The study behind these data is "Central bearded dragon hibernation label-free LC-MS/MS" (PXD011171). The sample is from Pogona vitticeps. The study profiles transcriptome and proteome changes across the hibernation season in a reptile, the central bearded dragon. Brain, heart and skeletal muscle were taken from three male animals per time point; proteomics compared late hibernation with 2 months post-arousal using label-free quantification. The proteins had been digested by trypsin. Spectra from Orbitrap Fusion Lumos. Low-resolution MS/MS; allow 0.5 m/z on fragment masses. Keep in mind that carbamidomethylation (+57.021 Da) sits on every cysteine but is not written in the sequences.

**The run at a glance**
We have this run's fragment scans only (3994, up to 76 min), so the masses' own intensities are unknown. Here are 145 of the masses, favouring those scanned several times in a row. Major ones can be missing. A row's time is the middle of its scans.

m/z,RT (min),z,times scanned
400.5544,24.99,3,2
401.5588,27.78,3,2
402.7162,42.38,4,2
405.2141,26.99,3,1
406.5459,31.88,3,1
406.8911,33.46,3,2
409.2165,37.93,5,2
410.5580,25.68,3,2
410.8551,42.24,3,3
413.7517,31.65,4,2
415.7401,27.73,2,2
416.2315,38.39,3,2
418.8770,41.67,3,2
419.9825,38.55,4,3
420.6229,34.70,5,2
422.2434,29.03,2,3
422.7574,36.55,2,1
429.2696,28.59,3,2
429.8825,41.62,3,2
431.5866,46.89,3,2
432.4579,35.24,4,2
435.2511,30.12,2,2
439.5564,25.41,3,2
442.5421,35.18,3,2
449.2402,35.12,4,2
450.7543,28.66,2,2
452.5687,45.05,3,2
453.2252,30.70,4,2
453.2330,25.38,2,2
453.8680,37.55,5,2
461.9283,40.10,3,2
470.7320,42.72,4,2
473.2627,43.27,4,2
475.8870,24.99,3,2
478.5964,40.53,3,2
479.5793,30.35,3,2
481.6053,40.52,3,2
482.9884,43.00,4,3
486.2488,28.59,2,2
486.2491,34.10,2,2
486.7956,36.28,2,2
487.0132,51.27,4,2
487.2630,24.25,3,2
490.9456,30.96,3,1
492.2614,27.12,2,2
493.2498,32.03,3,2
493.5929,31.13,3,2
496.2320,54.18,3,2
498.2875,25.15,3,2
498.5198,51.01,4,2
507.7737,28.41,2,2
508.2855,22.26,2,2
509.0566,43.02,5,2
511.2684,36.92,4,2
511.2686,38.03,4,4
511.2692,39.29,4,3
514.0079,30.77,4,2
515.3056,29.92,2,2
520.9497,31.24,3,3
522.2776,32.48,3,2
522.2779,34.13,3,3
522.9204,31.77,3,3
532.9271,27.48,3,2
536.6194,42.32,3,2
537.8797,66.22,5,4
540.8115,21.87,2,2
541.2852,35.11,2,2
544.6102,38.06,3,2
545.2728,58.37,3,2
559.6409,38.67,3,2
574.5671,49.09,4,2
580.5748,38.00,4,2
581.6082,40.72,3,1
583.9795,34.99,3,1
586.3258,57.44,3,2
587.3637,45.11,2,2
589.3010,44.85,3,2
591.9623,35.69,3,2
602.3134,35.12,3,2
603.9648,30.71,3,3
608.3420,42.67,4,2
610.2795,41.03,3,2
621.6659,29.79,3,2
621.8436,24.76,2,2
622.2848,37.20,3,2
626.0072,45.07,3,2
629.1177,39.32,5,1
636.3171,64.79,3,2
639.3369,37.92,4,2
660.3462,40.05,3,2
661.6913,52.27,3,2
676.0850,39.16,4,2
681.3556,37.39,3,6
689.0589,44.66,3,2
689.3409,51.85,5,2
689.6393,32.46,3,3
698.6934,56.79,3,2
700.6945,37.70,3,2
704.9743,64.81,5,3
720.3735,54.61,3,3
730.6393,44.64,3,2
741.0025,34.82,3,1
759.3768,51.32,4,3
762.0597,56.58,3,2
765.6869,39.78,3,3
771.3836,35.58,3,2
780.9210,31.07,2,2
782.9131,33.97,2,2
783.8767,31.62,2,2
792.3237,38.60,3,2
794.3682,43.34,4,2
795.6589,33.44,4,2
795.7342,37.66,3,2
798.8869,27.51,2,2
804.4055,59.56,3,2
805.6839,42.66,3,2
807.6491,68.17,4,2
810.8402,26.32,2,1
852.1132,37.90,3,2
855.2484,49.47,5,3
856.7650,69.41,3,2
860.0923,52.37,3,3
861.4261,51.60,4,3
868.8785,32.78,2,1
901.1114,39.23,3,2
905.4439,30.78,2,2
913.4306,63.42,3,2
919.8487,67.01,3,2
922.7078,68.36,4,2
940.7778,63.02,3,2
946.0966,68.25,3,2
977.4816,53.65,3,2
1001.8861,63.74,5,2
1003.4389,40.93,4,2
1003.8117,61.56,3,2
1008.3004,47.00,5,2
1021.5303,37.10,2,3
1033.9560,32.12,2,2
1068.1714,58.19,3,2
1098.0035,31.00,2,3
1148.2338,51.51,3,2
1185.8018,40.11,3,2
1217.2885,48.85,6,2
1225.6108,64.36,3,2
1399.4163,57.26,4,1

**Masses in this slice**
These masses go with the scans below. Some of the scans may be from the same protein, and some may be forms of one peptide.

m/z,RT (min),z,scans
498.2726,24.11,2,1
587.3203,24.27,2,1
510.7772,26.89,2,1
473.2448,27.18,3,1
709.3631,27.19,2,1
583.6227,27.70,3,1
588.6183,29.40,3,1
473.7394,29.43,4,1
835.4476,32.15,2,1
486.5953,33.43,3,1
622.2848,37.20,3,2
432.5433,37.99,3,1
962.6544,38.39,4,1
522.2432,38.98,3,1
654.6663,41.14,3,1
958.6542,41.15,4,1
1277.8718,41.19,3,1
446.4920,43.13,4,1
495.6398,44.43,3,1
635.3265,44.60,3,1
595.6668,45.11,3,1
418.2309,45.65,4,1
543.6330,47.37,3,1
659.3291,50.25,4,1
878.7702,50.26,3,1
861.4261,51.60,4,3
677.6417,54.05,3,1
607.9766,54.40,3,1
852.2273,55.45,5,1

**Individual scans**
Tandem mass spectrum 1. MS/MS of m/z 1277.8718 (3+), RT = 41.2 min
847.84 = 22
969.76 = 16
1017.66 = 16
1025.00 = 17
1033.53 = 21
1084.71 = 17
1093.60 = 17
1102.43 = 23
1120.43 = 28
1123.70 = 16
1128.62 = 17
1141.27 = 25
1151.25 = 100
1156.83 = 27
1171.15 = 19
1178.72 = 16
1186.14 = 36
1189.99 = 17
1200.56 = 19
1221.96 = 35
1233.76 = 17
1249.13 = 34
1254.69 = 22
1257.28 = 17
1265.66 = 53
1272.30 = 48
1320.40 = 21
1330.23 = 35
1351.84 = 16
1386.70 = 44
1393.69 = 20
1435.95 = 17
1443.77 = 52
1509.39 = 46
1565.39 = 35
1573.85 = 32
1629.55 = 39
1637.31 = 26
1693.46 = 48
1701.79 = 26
Top hit: ACAQQQQMDLESAAPHQEDTGESAKSTEARPDDDD (90%)
Source protein: LBH domain-containing protein 2 (LBHD2, A0ABM5FBM6)
What each peak is:
1443.77	y27++
1693.46	y16
1509.39	y28++
1629.55	b15
1186.14	y22++
1221.96	y23++
1120.43	y10 or b20++
1156.83	b32+++
1637.31	y30++
1102.43	y10-H2O or y20++
1033.53	y19++ or y9
1257.28	b23++
1233.76	b34+++
969.76	y18++

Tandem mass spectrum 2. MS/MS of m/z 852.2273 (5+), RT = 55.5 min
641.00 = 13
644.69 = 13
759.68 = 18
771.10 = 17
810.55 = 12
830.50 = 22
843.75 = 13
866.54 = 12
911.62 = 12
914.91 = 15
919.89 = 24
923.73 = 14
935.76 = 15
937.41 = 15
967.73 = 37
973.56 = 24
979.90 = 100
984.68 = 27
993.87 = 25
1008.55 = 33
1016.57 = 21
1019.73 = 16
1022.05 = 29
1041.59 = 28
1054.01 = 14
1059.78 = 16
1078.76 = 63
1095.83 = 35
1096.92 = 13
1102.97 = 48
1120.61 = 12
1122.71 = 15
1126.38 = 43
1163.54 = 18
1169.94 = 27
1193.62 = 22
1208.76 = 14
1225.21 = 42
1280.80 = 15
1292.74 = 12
Top hit: AVDPDSPAEAAGLQPQDRIIEVNGICMEGKQHADVVSAIR (90%)
Source protein: Na(+)/H(+) exchange regulatory cofactor NHE-RF (NHERF1, A0A6J0UPH4)
What each peak is:
1126.38	y31+++
1225.21	y34+++
967.73	y9
1095.83	y10
830.50	y8
759.68	y7
771.10	y14++
1280.80	y12
644.69	y6
1096.92	y10 isotope
641.00	y12++
1292.74	y36+++

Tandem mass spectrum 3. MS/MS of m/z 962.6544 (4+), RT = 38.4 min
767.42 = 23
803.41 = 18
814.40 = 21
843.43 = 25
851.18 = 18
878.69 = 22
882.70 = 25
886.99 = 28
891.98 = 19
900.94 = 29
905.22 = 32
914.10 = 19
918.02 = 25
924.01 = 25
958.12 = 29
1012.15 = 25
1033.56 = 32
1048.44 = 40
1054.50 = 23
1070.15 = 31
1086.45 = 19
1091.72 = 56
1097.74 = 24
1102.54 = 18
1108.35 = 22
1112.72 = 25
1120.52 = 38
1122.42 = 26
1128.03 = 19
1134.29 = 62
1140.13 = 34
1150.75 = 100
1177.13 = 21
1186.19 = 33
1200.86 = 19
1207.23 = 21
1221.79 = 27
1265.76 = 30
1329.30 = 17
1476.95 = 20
Top hit: ACAQQQQM[Oxidation]DLESAAPHQEDTGESAKSTEARPDDDD (99%)
Source protein: LBH domain-containing protein 2 (LBHD2, A0ABM5FBM6)
What each peak is:
1150.75	y21++
1091.72	b30+++
1120.52	y10
1140.13	y31+++
1186.19	y22++
905.22	y17++
1033.56	y19++ or y9
886.99	y25+++
1221.79	y23++ or b22++
891.98	b16++
803.41	y7

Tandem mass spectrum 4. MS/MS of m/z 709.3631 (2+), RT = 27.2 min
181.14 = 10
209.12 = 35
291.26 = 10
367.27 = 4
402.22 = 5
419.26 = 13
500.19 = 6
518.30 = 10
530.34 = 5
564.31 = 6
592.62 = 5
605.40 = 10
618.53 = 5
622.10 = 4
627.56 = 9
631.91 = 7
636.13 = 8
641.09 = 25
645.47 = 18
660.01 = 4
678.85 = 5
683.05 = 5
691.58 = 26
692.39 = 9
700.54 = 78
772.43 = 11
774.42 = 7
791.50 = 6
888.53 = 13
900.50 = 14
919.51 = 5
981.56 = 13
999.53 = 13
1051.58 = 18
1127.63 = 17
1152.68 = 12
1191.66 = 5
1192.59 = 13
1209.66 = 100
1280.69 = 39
Top hit: HAGTYNQKVQGSK (99%)
Source protein: Tubulin polymerization-promoting protein (TPPP, A0A6J0VEI4)
What each peak is:
1209.66	y11
700.54	parent-H2O++
1280.69	y12
209.12	b2
641.09	y12++
1051.58	y9
1127.63	b10
900.50	b8
888.53	y8
981.56	b9-H2O
1192.59	y11-NH3
419.26	y4
999.53	b9
1152.68	y10
772.43	b7
291.26	y3
181.14	a2
518.30	y5
605.40	y11++
774.42	y7
631.91	y12-H2O++
564.31	b10++
1191.66	y11-H2O
402.22	y4-NH3
530.34	b5
367.27	b4

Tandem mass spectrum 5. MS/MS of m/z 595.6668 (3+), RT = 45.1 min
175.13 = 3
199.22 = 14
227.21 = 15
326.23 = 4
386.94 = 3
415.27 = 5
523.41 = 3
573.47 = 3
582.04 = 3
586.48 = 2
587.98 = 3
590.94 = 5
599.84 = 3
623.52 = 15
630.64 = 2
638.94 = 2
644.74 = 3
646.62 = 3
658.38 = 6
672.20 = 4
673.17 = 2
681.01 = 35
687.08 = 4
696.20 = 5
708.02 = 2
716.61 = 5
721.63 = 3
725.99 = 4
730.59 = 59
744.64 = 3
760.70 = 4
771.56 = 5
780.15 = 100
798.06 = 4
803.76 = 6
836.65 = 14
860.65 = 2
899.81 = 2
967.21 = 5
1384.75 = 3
Top hit: LLVVDAETDERLQKR (99%)
Source protein: Na(+)/H(+) exchange regulatory cofactor NHE-RF (NHERF1, A0A6J0UPH4)
What each peak is:
780.15	y13++
730.59	y12++
681.01	y11++
623.52	y10++
227.21	b2
836.65	y14++
199.22	a2
415.27	y6++
326.23	b3
587.98	y9++
175.13	y1

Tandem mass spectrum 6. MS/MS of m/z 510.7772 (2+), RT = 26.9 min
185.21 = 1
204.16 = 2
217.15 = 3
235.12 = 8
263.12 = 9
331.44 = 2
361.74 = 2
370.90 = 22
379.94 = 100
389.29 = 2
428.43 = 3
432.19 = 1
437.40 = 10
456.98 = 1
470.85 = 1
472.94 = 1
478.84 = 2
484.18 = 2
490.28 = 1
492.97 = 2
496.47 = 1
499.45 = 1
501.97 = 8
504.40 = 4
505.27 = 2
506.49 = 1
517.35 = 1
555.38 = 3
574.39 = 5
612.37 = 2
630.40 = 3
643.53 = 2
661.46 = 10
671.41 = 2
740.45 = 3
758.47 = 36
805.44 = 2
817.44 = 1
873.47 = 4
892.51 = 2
Top hit: FDPSGKGKGK (99%)
Source protein: Tubulin polymerization-promoting protein (TPPP, A0A6J0VEI4)
What each peak is:
379.94	y8++
758.47	y8
370.90	y8-H2O++
661.46	y7
437.40	y9++
263.12	b2
235.12	a2
501.97	parent-H2O++
574.39	y6
504.40	b5
873.47	y9
740.45	y8-H2O
428.43	y9-H2O++
389.29	y4
671.41	b7-H2O
331.44	y7++
505.27	b5 isotope
204.16	y2
817.44	b8

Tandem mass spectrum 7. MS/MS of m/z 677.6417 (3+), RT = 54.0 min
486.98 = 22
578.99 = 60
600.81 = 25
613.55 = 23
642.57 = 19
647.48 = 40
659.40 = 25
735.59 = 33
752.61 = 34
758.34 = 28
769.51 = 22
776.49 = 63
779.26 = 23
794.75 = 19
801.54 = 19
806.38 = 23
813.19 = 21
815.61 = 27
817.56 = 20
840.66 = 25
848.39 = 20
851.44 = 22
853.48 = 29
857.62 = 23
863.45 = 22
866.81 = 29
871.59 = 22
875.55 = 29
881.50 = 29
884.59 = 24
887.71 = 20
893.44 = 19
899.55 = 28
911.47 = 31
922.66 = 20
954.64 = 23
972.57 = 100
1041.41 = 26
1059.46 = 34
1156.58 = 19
Top hit: QKFCGMFCPVEGSLENK (90%)
Source protein: Dihydropyrimidinase-related protein 2 (DPYSL2, A0A6J0VE68)
What each peak is:
972.57	y9
776.49	y7
578.99	b9++
647.48	y6
752.61	b6
1059.46	b8
881.50	b7-H2O
875.55	y8
899.55	b7
486.98	y9++
1156.58	b9

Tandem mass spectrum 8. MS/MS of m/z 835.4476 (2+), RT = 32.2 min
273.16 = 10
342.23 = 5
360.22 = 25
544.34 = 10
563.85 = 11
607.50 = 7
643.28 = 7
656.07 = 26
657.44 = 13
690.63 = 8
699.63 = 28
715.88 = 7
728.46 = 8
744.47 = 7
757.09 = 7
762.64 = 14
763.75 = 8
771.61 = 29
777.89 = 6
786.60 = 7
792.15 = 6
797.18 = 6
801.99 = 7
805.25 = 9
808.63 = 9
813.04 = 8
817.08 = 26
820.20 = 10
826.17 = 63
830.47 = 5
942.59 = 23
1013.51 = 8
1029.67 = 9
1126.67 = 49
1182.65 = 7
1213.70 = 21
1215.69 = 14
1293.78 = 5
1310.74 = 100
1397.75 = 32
Top hit: SGKSPSPSPTSPGSLRK (99%)
Source protein: non-specific serine/threonine protein kinase (DCLK1, A0A6J0SWQ0)
What each peak is:
1310.74	y13
826.17	parent-H2O++
1126.67	y11
1397.75	y14
699.63	y14++
656.07	y13++
360.22	b4
942.59	y9
1213.70	y12
762.64	b16++
657.44	y6
563.85	y11++
544.34	b6
273.16	b3
1029.67	y10
690.63	y14-H2O++
728.46	b8
1013.51	b11
744.47	y7
607.50	y12++
792.15	y16++
342.23	b4-H2O
1293.78	y13-NH3

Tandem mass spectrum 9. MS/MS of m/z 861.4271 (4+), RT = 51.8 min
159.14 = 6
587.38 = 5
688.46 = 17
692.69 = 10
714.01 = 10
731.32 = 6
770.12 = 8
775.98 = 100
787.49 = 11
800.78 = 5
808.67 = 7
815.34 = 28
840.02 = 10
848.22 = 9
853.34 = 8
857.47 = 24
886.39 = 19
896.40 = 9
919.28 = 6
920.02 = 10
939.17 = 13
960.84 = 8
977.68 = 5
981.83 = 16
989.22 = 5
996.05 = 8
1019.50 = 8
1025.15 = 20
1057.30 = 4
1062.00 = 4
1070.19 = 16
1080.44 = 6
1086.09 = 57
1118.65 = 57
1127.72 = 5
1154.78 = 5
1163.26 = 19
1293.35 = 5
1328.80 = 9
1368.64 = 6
Top hit: unassigned

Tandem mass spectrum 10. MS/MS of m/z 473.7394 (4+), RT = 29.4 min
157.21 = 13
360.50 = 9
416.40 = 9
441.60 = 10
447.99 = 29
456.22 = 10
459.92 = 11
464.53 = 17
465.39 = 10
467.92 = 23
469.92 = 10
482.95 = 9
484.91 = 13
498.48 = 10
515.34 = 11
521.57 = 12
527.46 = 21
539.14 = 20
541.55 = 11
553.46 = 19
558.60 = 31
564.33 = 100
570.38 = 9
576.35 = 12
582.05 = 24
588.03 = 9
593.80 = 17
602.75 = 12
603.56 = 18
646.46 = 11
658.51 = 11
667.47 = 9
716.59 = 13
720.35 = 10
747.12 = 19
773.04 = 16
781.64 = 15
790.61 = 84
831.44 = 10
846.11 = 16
Top hit: LAQSCQVHHYQHQKK (99%)
Source protein: Neural proliferation differentiation and control protein 1-like isoform X1 (LOC110091279, A0A6J0VJT7)
What each peak is:
564.33	y13-H2O+++ or y13-NH3+++
790.61	y12++
527.46	y12+++
553.46	y8++
747.12	y11++
157.21	a2 or b3++
484.91	y7++
602.75	y9++
831.44	y6
498.48	y11+++
416.40	y6++

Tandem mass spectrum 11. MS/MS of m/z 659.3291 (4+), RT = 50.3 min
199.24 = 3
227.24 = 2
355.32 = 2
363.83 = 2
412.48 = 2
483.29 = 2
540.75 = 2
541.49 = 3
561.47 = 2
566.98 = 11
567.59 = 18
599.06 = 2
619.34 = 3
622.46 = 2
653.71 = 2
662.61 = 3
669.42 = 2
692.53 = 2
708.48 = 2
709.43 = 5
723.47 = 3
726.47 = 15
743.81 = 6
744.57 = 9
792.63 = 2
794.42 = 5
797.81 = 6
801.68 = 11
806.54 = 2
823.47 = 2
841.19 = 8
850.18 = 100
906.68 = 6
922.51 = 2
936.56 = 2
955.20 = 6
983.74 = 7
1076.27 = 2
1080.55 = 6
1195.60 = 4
Top hit: ILQEGQGPLPDYQDGTKATFHYR (99%)
Source protein: peptidylprolyl isomerase (AIP, A0A6J0TGX7)
What each peak is:
850.18	y14++
726.47	b7
801.68	y13++
566.98	y14+++
983.74	y17++
955.20	y16++
906.68	y15++
709.43	b7-NH3
794.42	y6
662.61	y11++
199.24	a2
541.49	b5
723.47	y5
708.48	b7-H2O
355.32	b3
1076.27	y19++
936.56	b9
922.51	y7
792.63	y13-H2O++
622.46	y4
823.47	b8
669.42	b6
227.24	b2

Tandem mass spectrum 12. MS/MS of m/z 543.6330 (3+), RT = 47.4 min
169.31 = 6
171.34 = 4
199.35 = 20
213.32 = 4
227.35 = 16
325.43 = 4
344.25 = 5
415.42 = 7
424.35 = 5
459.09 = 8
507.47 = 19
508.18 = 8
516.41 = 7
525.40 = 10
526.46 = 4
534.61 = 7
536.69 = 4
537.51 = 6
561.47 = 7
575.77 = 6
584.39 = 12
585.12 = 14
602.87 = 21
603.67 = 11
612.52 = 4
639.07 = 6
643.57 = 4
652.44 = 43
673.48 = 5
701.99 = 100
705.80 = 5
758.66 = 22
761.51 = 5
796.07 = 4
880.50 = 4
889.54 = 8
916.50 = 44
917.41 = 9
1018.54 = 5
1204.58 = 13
Relative to scan 5, this peptide measures about 156.10 Da lighter. The peaks in common include that scan's b2. Shifted by that mass, divided by the ion's charge: that scan's y11++ to 602.87 (y10++ here), y12++ to 652.44 (y11++ here), y13++ to 701.99 (y12++ here), y14++ to 758.66 (y13++ here).
Top hit: LLVVDAETDERLQK (99%)
Source protein: Na(+)/H(+) exchange regulatory cofactor NHE-RF (NHERF1, A0A6J0UPH4)
What each peak is:
701.99	y12++
652.44	y11++
758.66	y13++
602.87	y10++
199.35	a2
227.35	b2
1204.58	y10
889.54	y7
673.48	y5
1018.54	y8
612.52	b11-H2O++
643.57	y11-H2O++

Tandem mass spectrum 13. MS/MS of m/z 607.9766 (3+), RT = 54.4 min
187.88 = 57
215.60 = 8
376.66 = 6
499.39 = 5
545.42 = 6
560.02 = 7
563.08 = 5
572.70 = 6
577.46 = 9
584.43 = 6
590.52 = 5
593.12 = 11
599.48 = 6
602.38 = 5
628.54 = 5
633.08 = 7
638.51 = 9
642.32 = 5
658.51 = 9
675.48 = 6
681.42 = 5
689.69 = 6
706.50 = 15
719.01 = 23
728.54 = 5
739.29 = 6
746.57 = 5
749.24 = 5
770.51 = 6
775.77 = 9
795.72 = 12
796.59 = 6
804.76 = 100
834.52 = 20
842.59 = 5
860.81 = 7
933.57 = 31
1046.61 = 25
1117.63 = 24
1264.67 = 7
Top hit: TIGDGNFAIVKECIER (99%)
Source protein: non-specific serine/threonine protein kinase (DCLK1, A0A6J0SWQ0)
What each peak is:
804.76	y14++
933.57	y7
1046.61	y8
1117.63	y9
834.52	y6
706.50	y5
795.72	y14-H2O++
577.46	y4
775.77	y13++
633.08	y10++
1264.67	y10
602.38	parent-H2O+++

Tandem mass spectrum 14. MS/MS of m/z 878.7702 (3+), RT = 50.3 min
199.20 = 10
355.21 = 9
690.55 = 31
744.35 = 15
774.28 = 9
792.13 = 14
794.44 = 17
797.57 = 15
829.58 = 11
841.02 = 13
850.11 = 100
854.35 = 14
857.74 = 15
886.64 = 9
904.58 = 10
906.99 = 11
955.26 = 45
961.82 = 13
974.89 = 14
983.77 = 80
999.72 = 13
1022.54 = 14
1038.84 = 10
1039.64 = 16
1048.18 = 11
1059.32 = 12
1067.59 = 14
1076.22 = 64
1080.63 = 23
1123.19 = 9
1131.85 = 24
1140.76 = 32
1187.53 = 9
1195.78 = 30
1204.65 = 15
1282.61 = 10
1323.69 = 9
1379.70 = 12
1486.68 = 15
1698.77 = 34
The same neutral mass as scan 11, at another charge and at about the same time. Shared peaks include that scan's b3, y6, y14++, y16++, y17++ and y19++.
Top hit: ILQEGQGPLPDYQDGTKATFHYR (99%)
Source protein: peptidylprolyl isomerase (AIP, A0A6J0TGX7)
What each peak is:
850.11	y14++
983.77	y17++
1076.22	y19++
955.26	y16++
1698.77	y14
1140.76	y20++
1195.78	y10
1080.63	y9
794.44	y6
797.57	b15-H2O++ or y21-H2O+++
1486.68	y12
1204.65	y21++
744.35	y12++
841.02	y14-H2O++ or y22+++
199.20	a2
904.58	y7-H2O
1323.69	y11
355.21	b3

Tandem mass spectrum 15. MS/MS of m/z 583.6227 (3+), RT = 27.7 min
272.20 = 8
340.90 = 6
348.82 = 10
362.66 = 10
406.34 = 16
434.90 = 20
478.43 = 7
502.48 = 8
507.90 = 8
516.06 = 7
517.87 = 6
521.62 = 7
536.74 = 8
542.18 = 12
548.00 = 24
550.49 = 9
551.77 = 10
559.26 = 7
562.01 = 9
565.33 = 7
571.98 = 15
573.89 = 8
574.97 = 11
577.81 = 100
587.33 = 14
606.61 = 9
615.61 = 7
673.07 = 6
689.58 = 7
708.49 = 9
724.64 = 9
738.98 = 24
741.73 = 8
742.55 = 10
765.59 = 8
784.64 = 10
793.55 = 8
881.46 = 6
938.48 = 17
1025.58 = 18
Top hit: QRSSQHSGSSTSLASTK (99%)
Source protein: non-specific serine/threonine protein kinase (DCLK1, A0A6J0SWQ0)
What each peak is:
577.81	parent-H2O+++
434.90	b8++
1025.58	y11
938.48	y10
406.34	y4
587.33	b5
362.66	b6++
742.55	b15-H2O++
606.61	y6
478.43	b9++
521.62	b10++
881.46	y9

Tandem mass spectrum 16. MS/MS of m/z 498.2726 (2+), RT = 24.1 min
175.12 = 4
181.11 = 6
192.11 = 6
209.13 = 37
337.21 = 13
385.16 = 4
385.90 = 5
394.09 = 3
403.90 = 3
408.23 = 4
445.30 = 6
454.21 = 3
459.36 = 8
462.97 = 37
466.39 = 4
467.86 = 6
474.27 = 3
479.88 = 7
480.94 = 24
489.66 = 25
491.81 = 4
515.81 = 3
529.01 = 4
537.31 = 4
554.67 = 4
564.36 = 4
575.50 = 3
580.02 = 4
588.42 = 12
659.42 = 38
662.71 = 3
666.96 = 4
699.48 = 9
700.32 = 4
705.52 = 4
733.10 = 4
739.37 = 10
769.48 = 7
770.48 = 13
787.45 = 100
Top hit: AHQAEGKVR (99%)
Source protein: Peroxiredoxin-5 (PRDX5, A0A6J0UH51)
What each peak is:
787.45	y7
659.42	y6
209.13	b2
462.97	y8++
770.48	y7-NH3
337.21	b3
588.42	y5
459.36	y4
769.48	y7-H2O
181.11	a2
175.12	y1
408.23	b4
537.31	b5

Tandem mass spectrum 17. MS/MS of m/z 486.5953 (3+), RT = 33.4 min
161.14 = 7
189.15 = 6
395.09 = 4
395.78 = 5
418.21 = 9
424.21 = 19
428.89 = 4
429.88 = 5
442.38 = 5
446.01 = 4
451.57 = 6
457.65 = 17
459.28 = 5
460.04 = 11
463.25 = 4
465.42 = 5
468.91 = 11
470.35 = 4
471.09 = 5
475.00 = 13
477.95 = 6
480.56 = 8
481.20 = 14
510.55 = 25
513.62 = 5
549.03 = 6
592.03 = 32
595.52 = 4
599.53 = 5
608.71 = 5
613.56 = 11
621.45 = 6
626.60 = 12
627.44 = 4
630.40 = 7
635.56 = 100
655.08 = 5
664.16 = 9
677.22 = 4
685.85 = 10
Top hit: STSYTKIASTSRR (99%)
Source protein: non-specific serine/threonine protein kinase (DCLK1, A0A6J0SWQ0)
What each peak is:
635.56	y11++
592.03	y10++
510.55	y9++
424.21	y11+++
457.65	y12+++
626.60	y11-H2O++
460.04	y8++
685.85	y12++
418.21	y3
161.14	a2
189.15	b2
395.78	y7++
470.35	b9++

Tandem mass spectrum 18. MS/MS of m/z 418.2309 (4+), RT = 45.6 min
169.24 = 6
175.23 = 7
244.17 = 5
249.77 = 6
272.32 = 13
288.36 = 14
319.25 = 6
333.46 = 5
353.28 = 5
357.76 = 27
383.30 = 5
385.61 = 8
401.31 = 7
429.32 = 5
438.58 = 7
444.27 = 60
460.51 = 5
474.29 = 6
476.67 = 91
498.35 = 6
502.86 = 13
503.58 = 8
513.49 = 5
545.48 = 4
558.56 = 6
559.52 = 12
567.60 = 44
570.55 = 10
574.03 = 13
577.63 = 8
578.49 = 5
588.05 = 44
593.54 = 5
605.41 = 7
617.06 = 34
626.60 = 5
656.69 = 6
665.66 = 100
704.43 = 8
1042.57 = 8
Top hit: GGEPPVEFGRKVEIR (99%)
Source protein: Dihydropyrimidinase-related protein 2 (DPYSL2, A0A6J0VE68)
What each peak is:
665.66	y11++
476.67	y12+++
444.27	y11+++
567.60	y9++
617.06	y10++
288.36	y2
502.86	y8++
175.23	y1
558.56	y9-H2O++
656.69	y11-H2O++
498.35	y4-H2O
429.32	y7++
626.60	y5-H2O
244.17	b3

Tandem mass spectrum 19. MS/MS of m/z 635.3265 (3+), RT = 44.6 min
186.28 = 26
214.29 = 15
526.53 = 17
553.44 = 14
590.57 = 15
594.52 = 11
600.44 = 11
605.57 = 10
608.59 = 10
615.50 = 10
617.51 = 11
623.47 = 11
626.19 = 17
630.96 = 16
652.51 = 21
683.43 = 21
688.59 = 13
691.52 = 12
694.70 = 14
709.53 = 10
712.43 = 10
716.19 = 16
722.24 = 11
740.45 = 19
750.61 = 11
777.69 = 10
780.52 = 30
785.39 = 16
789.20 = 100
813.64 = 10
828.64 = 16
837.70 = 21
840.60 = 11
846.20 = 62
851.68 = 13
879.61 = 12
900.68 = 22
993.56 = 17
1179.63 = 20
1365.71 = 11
Top hit: NVNPNWSVNVKTTSTSR (99%)
Source protein: non-specific serine/threonine protein kinase (DCLK1, A0A6J0SWQ0)
What each peak is:
789.20	y14++
846.20	y15++
780.52	y7
186.28	a2
683.43	y12++
652.51	y6
1179.63	y11
740.45	y13++
526.53	y14+++
993.56	y9
590.57	y11++
214.29	b2
879.61	y8
1365.71	y12

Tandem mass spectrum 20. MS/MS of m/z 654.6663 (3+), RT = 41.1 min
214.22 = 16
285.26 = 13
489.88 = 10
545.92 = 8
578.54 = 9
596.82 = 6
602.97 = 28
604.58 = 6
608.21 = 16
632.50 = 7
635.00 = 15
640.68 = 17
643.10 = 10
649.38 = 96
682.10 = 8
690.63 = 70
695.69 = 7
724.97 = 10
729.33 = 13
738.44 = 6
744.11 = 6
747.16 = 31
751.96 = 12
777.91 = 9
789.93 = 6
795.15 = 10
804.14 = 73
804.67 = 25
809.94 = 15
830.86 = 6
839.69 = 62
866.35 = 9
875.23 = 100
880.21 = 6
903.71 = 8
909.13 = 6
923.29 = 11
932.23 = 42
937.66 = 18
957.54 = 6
Top hit: VNAANIATNDERDKFAGR (99%)
Source protein: Sodium/potassium-transporting ATPase subunit beta (ATP1B2, A0ABM5EJF7)
What each peak is:
875.23	y16++
804.14	y14++
690.63	y12++
839.69	y15++
932.23	y17++
747.16	y13++
214.22	b2
285.26	b3 or y3-H2O
489.88	y8++
578.54	y5
604.58	y10++
596.82	b17+++

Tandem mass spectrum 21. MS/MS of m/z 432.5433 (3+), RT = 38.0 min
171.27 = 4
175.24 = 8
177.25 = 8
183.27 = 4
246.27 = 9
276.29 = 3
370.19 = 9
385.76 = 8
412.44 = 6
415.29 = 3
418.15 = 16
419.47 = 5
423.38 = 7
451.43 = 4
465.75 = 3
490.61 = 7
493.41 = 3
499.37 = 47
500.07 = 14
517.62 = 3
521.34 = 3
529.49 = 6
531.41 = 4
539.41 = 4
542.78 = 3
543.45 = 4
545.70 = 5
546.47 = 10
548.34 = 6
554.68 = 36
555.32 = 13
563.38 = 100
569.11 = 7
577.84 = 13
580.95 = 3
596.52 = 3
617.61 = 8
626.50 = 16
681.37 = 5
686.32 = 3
Top hit: GLQCREEFTR (99%)
Source protein: Na(+)/H(+) exchange regulatory cofactor NHE-RF (NHERF1, A0A6J0UPH4)
What each peak is:
563.38	y8++
499.37	y7++
175.24	y1
423.38	y3
419.47	y6++
681.37	y5
171.27	b2
276.29	y2

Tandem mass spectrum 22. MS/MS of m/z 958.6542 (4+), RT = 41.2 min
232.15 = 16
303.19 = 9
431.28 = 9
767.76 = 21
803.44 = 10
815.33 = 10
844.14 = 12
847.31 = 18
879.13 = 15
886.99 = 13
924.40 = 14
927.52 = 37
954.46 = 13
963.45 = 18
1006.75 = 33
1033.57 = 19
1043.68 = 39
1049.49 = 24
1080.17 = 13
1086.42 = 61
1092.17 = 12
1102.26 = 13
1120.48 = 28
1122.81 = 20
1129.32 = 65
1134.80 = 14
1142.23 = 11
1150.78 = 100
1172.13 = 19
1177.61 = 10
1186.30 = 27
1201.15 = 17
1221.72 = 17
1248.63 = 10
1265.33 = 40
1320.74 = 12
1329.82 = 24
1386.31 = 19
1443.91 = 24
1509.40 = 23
Same neutral mass as scan 1, at another charge and at about the same time. Shared peaks include scan 1's y22++, y23++, y27++ and y28++.
Top hit: ACAQQQQMDLESAAPHQEDTGESAKSTEARPDDDD (99%)
Source protein: LBH domain-containing protein 2 (LBHD2, A0ABM5FBM6)
What each peak is:
1150.78	y21++
1086.42	b30+++
1265.33	y24++
1006.75	y28+++
1120.48	y10
1186.30	y22++
1443.91	y27++
1329.82	y25++
1049.49	y29+++
1509.40	y28++
767.76	y21+++
1033.57	y9 or y19++
1386.31	y26++
1221.72	y23++
1201.15	y33+++
232.15	b2
1134.80	y31+++
1102.26	y20++
886.99	y25+++
954.46	parent-H2O++++
844.14	y24+++
1092.17	y30+++
1320.74	y25-H2O++
815.33	b7
1248.63	y11
803.44	y7
303.19	b3
431.28	b4

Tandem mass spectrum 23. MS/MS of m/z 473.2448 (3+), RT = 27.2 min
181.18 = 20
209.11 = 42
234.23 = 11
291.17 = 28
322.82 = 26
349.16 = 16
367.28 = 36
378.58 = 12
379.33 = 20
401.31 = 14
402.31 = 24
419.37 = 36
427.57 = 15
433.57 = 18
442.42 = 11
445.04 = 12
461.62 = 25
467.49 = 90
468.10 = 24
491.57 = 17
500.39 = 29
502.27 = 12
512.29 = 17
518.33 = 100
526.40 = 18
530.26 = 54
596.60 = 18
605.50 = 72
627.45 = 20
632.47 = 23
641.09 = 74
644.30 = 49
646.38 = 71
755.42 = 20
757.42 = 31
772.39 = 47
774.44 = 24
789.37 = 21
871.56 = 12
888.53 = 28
The same neutral mass as scan 4, at another charge and at about the same time. The peaks in common include scan 4's b7, y3, y4, y5, y7, y8, y11++ and y12++.
Top hit: HAGTYNQKVQGSK (99%)
Source protein: Tubulin polymerization-promoting protein (TPPP, A0A6J0VEI4)
What each peak is:
518.33	y5
467.49	parent-H2O+++
641.09	y12++
605.50	y11++
646.38	y6
530.26	b5
644.30	b6
772.39	b7
209.11	b2
419.37	y4
367.28	b4
500.39	b9++ or y5-H2O
291.17	y3
888.53	y8
322.82	b6++
774.44	y7
181.18	a2
627.45	b12-H2O++
526.40	y9++
512.29	b5-H2O
349.16	b4-H2O
401.31	y4-H2O
502.27	a5
445.04	y8++
234.23	y2

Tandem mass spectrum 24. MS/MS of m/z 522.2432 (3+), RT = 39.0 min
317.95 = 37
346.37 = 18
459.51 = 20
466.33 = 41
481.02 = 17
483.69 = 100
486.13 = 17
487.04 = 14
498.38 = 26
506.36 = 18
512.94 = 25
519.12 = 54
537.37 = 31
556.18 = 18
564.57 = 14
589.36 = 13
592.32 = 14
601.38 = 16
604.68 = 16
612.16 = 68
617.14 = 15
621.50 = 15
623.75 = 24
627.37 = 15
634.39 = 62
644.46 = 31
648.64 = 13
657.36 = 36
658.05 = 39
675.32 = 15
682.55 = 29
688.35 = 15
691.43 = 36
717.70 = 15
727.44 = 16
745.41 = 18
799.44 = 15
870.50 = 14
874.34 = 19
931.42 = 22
Top hit: THTFNSGEGPAGYAR (99%)
Source protein: Semaphorin-6B (SEMA6B, A0ABM5EM59)
What each peak is:
634.39	y6
466.33	y4
317.95	y6++
691.43	y7
537.37	y5
931.42	b9
874.34	b8
346.37	y7++
745.41	b7
601.38	b5
688.35	b6

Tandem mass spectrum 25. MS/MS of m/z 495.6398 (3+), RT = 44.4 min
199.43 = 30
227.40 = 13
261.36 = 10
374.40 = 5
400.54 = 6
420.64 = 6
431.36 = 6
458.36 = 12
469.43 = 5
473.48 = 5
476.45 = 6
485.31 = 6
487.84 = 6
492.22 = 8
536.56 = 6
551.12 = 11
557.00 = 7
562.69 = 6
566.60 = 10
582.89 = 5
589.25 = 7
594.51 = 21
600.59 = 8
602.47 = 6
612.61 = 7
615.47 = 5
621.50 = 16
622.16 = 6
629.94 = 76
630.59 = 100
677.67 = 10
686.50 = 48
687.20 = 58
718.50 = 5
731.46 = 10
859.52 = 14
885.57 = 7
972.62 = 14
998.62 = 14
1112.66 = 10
Top hit: ILASKLKEEVINK (99%)
Source protein: Cilia- and flagella-associated protein 36 (CFAP36, A0A6J0UXY4)
What each peak is:
629.94	y11++
686.50	y12++
594.51	y10++
972.62	y8
859.52	y7
227.40	b2
458.36	y12+++
551.12	y9++
261.36	y2
677.67	y12-H2O++
731.46	y6
602.47	y5
473.48	y4
374.40	y3

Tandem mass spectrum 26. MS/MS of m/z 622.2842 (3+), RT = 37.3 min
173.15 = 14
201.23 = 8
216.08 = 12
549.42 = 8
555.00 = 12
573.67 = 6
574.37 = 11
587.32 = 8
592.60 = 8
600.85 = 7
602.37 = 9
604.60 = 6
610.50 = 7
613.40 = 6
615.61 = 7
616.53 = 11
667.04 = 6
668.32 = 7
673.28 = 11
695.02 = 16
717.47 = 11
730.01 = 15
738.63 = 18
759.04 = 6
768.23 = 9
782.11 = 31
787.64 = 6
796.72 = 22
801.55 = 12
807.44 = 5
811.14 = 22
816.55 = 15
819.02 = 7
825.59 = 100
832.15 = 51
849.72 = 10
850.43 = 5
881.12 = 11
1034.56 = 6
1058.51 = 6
Top hit: SQSSSGTGDEKQAGPWSR (99%)
Source protein: 26S proteasome non-ATPase regulatory subunit 2 (PSMD2, A0ABM5G406)
What each peak is:
825.59	y16++
782.11	y15++
738.63	y14++
695.02	y13++
816.55	y16-H2O++
801.55	y7
216.08	b2
673.28	y6
602.37	y5
587.32	y10++
1058.51	y9
807.44	b9

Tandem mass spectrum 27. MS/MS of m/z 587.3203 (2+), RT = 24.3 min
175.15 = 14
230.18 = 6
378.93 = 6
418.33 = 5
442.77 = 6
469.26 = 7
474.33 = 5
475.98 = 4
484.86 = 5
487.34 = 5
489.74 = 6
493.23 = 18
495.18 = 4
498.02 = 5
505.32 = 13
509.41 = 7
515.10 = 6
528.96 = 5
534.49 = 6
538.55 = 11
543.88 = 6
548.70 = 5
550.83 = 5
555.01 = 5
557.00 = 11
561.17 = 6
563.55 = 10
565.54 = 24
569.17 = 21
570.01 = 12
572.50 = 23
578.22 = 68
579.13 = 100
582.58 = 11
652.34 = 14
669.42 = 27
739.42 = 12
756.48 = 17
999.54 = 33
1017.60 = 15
Top hit: STTKSPGPSRR (99%)
Source protein: non-specific serine/threonine protein kinase (DCLK1, A0A6J0SWQ0)
What each peak is:
578.22	parent-H2O++
999.54	b10
669.42	y6
572.50	y5
493.23	y9++
756.48	y7 or b8
175.15	y1
652.34	y6-NH3
505.32	b5
739.42	b8-NH3 or y7-NH3
543.88	y10++
442.77	y8++
487.34	b5-H2O

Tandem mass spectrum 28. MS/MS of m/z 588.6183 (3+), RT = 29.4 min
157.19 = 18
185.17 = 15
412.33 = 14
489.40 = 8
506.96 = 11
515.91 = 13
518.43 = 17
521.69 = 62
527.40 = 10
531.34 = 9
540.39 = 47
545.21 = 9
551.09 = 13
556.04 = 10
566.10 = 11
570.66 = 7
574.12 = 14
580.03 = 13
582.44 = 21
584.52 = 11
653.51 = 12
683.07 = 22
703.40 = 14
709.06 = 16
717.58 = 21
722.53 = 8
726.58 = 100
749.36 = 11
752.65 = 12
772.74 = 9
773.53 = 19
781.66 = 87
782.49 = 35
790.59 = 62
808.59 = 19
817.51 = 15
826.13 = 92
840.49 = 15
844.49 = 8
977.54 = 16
Against scan 10, the neutral mass is about 128.10 Da lighter. Moved by the same mass, divided by the ion's charge: that scan's y6 to 703.40 (y5 here), y8++ to 489.40 (y7++ here), y11++ to 683.07 (y10++ here), y12++ to 726.58 (y11++ here).
Top hit: LAQSCQVHHYQHQK (99%)
Source protein: Neural proliferation differentiation and control protein 1-like isoform X1 (LOC110091279, A0A6J0VJT7)
What each peak is:
726.58	y11++
826.13	y13++
781.66	y12-H2O++
790.59	y12++
540.39	y4
683.07	y10++
717.58	y11-H2O++
157.19	a2
977.54	y7
840.49	y6
185.17	b2
412.33	y3
703.40	y5
551.09	y13+++
527.40	y12+++
531.34	b9++
489.40	y7++

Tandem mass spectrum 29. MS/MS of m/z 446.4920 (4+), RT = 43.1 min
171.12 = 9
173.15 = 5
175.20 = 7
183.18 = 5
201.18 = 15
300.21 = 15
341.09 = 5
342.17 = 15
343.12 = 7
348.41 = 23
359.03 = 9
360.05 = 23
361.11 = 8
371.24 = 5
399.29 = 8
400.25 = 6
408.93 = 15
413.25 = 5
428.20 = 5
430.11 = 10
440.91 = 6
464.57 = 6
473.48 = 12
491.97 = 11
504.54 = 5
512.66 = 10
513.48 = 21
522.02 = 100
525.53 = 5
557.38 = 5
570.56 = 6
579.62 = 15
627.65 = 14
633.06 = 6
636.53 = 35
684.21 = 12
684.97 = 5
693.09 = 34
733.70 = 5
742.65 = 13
Top hit: VAEVLNDPESIERRR (99%)
Source protein: Kinesin light chain (KLC1, A0A6J0UV87)
What each peak is:
522.02	y8++
636.53	y10++
693.09	y11++
348.41	y8+++
579.62	y9++
408.93	y6++
300.21	b3
742.65	y12++
473.48	y7++
171.12	b2
399.29	b4
175.20	y1

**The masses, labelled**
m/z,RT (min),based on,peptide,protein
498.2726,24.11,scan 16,AHQAEGKVR,PRDX5
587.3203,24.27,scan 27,STTKSPGPSRR,DCLK1
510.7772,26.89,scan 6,FDPSGKGKGK,TPPP
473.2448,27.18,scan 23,HAGTYNQKVQGSK,TPPP
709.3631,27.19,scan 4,HAGTYNQKVQGSK,TPPP
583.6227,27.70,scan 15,QRSSQHSGSSTSLASTK,DCLK1
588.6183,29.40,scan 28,LAQSCQVHHYQHQK,Neural proliferation differentiation and control protein 1-like isoform X1 (A0A6J0VJT7)
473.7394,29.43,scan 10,LAQSCQVHHYQHQKK,Neural proliferation differentiation and control protein 1-like isoform X1 (A0A6J0VJT7)
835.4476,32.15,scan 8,SGKSPSPSPTSPGSLRK,DCLK1
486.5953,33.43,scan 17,STSYTKIASTSRR,DCLK1
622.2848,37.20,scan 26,SQSSSGTGDEKQAGPWSR,PSMD2
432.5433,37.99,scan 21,GLQCREEFTR,NHERF1
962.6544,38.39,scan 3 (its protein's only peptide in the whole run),ACAQQQQM[Oxidation]DLESAAPHQEDTGESAKSTEARPDDDD,LBHD2 (rests on one peptide)
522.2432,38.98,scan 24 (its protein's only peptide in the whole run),THTFNSGEGPAGYAR,SEMA6B (rests on one peptide)
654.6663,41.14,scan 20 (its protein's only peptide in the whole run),VNAANIATNDERDKFAGR,ATP1B2 (rests on one peptide)
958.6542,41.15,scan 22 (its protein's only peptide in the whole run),ACAQQQQMDLESAAPHQEDTGESAKSTEARPDDDD,LBHD2 (rests on one peptide)
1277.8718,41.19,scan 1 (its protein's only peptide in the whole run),ACAQQQQMDLESAAPHQEDTGESAKSTEARPDDDD,LBHD2 (rests on one peptide)
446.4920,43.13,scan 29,VAEVLNDPESIERRR,KLC1
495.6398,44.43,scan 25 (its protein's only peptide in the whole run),ILASKLKEEVINK,CFAP36 (rests on one peptide)
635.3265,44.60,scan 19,NVNPNWSVNVKTTSTSR,DCLK1
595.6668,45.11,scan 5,LLVVDAETDERLQKR,NHERF1
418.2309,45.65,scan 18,GGEPPVEFGRKVEIR,DPYSL2
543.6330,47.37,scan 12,LLVVDAETDERLQK,NHERF1
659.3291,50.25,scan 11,ILQEGQGPLPDYQDGTKATFHYR,AIP
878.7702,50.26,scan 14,ILQEGQGPLPDYQDGTKATFHYR,AIP
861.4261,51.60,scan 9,unknown,-
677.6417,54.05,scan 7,QKFCGMFCPVEGSLENK,DPYSL2
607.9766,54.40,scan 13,TIGDGNFAIVKECIER,DCLK1
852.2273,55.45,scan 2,AVDPDSPAEAAGLQPQDRIIEVNGICMEGKQHADVVSAIR,NHERF1

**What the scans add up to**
- Scans 2, 5, 12 and 21: 4 peptides of Na(+)/H(+) exchange regulatory cofactor NHE-RF (NHERF1, A0A6J0UPH4). These scans cover residues 89-113 and 203-242 of its 376 residues.
- Scans 4, 6 and 23: 2 peptides of Tubulin polymerization-promoting protein (TPPP, A0A6J0VEI4). These scans cover residues 179-188 and 206-218 of its 218 residues.
- Scans 7 and 18: 2 peptides of Dihydropyrimidinase-related protein 2 (DPYSL2, A0A6J0VE68). These scans cover residues 37-53 and 96-110 of its 683 residues.
- Scans 8, 13, 15, 17, 19 and 27: 6 peptides of non-specific serine/threonine protein kinase (DCLK1, A0A6J0SWQ0). These scans cover residues 145-161, 281-304, 327-360 and 395-410 of its 740 residues.
- Scans 10 and 28: 2 peptides of Neural proliferation differentiation and control protein 1-like isoform X1 (LOC110091279, A0A6J0VJT7). These scans cover residues 240-254 of its 313 residues.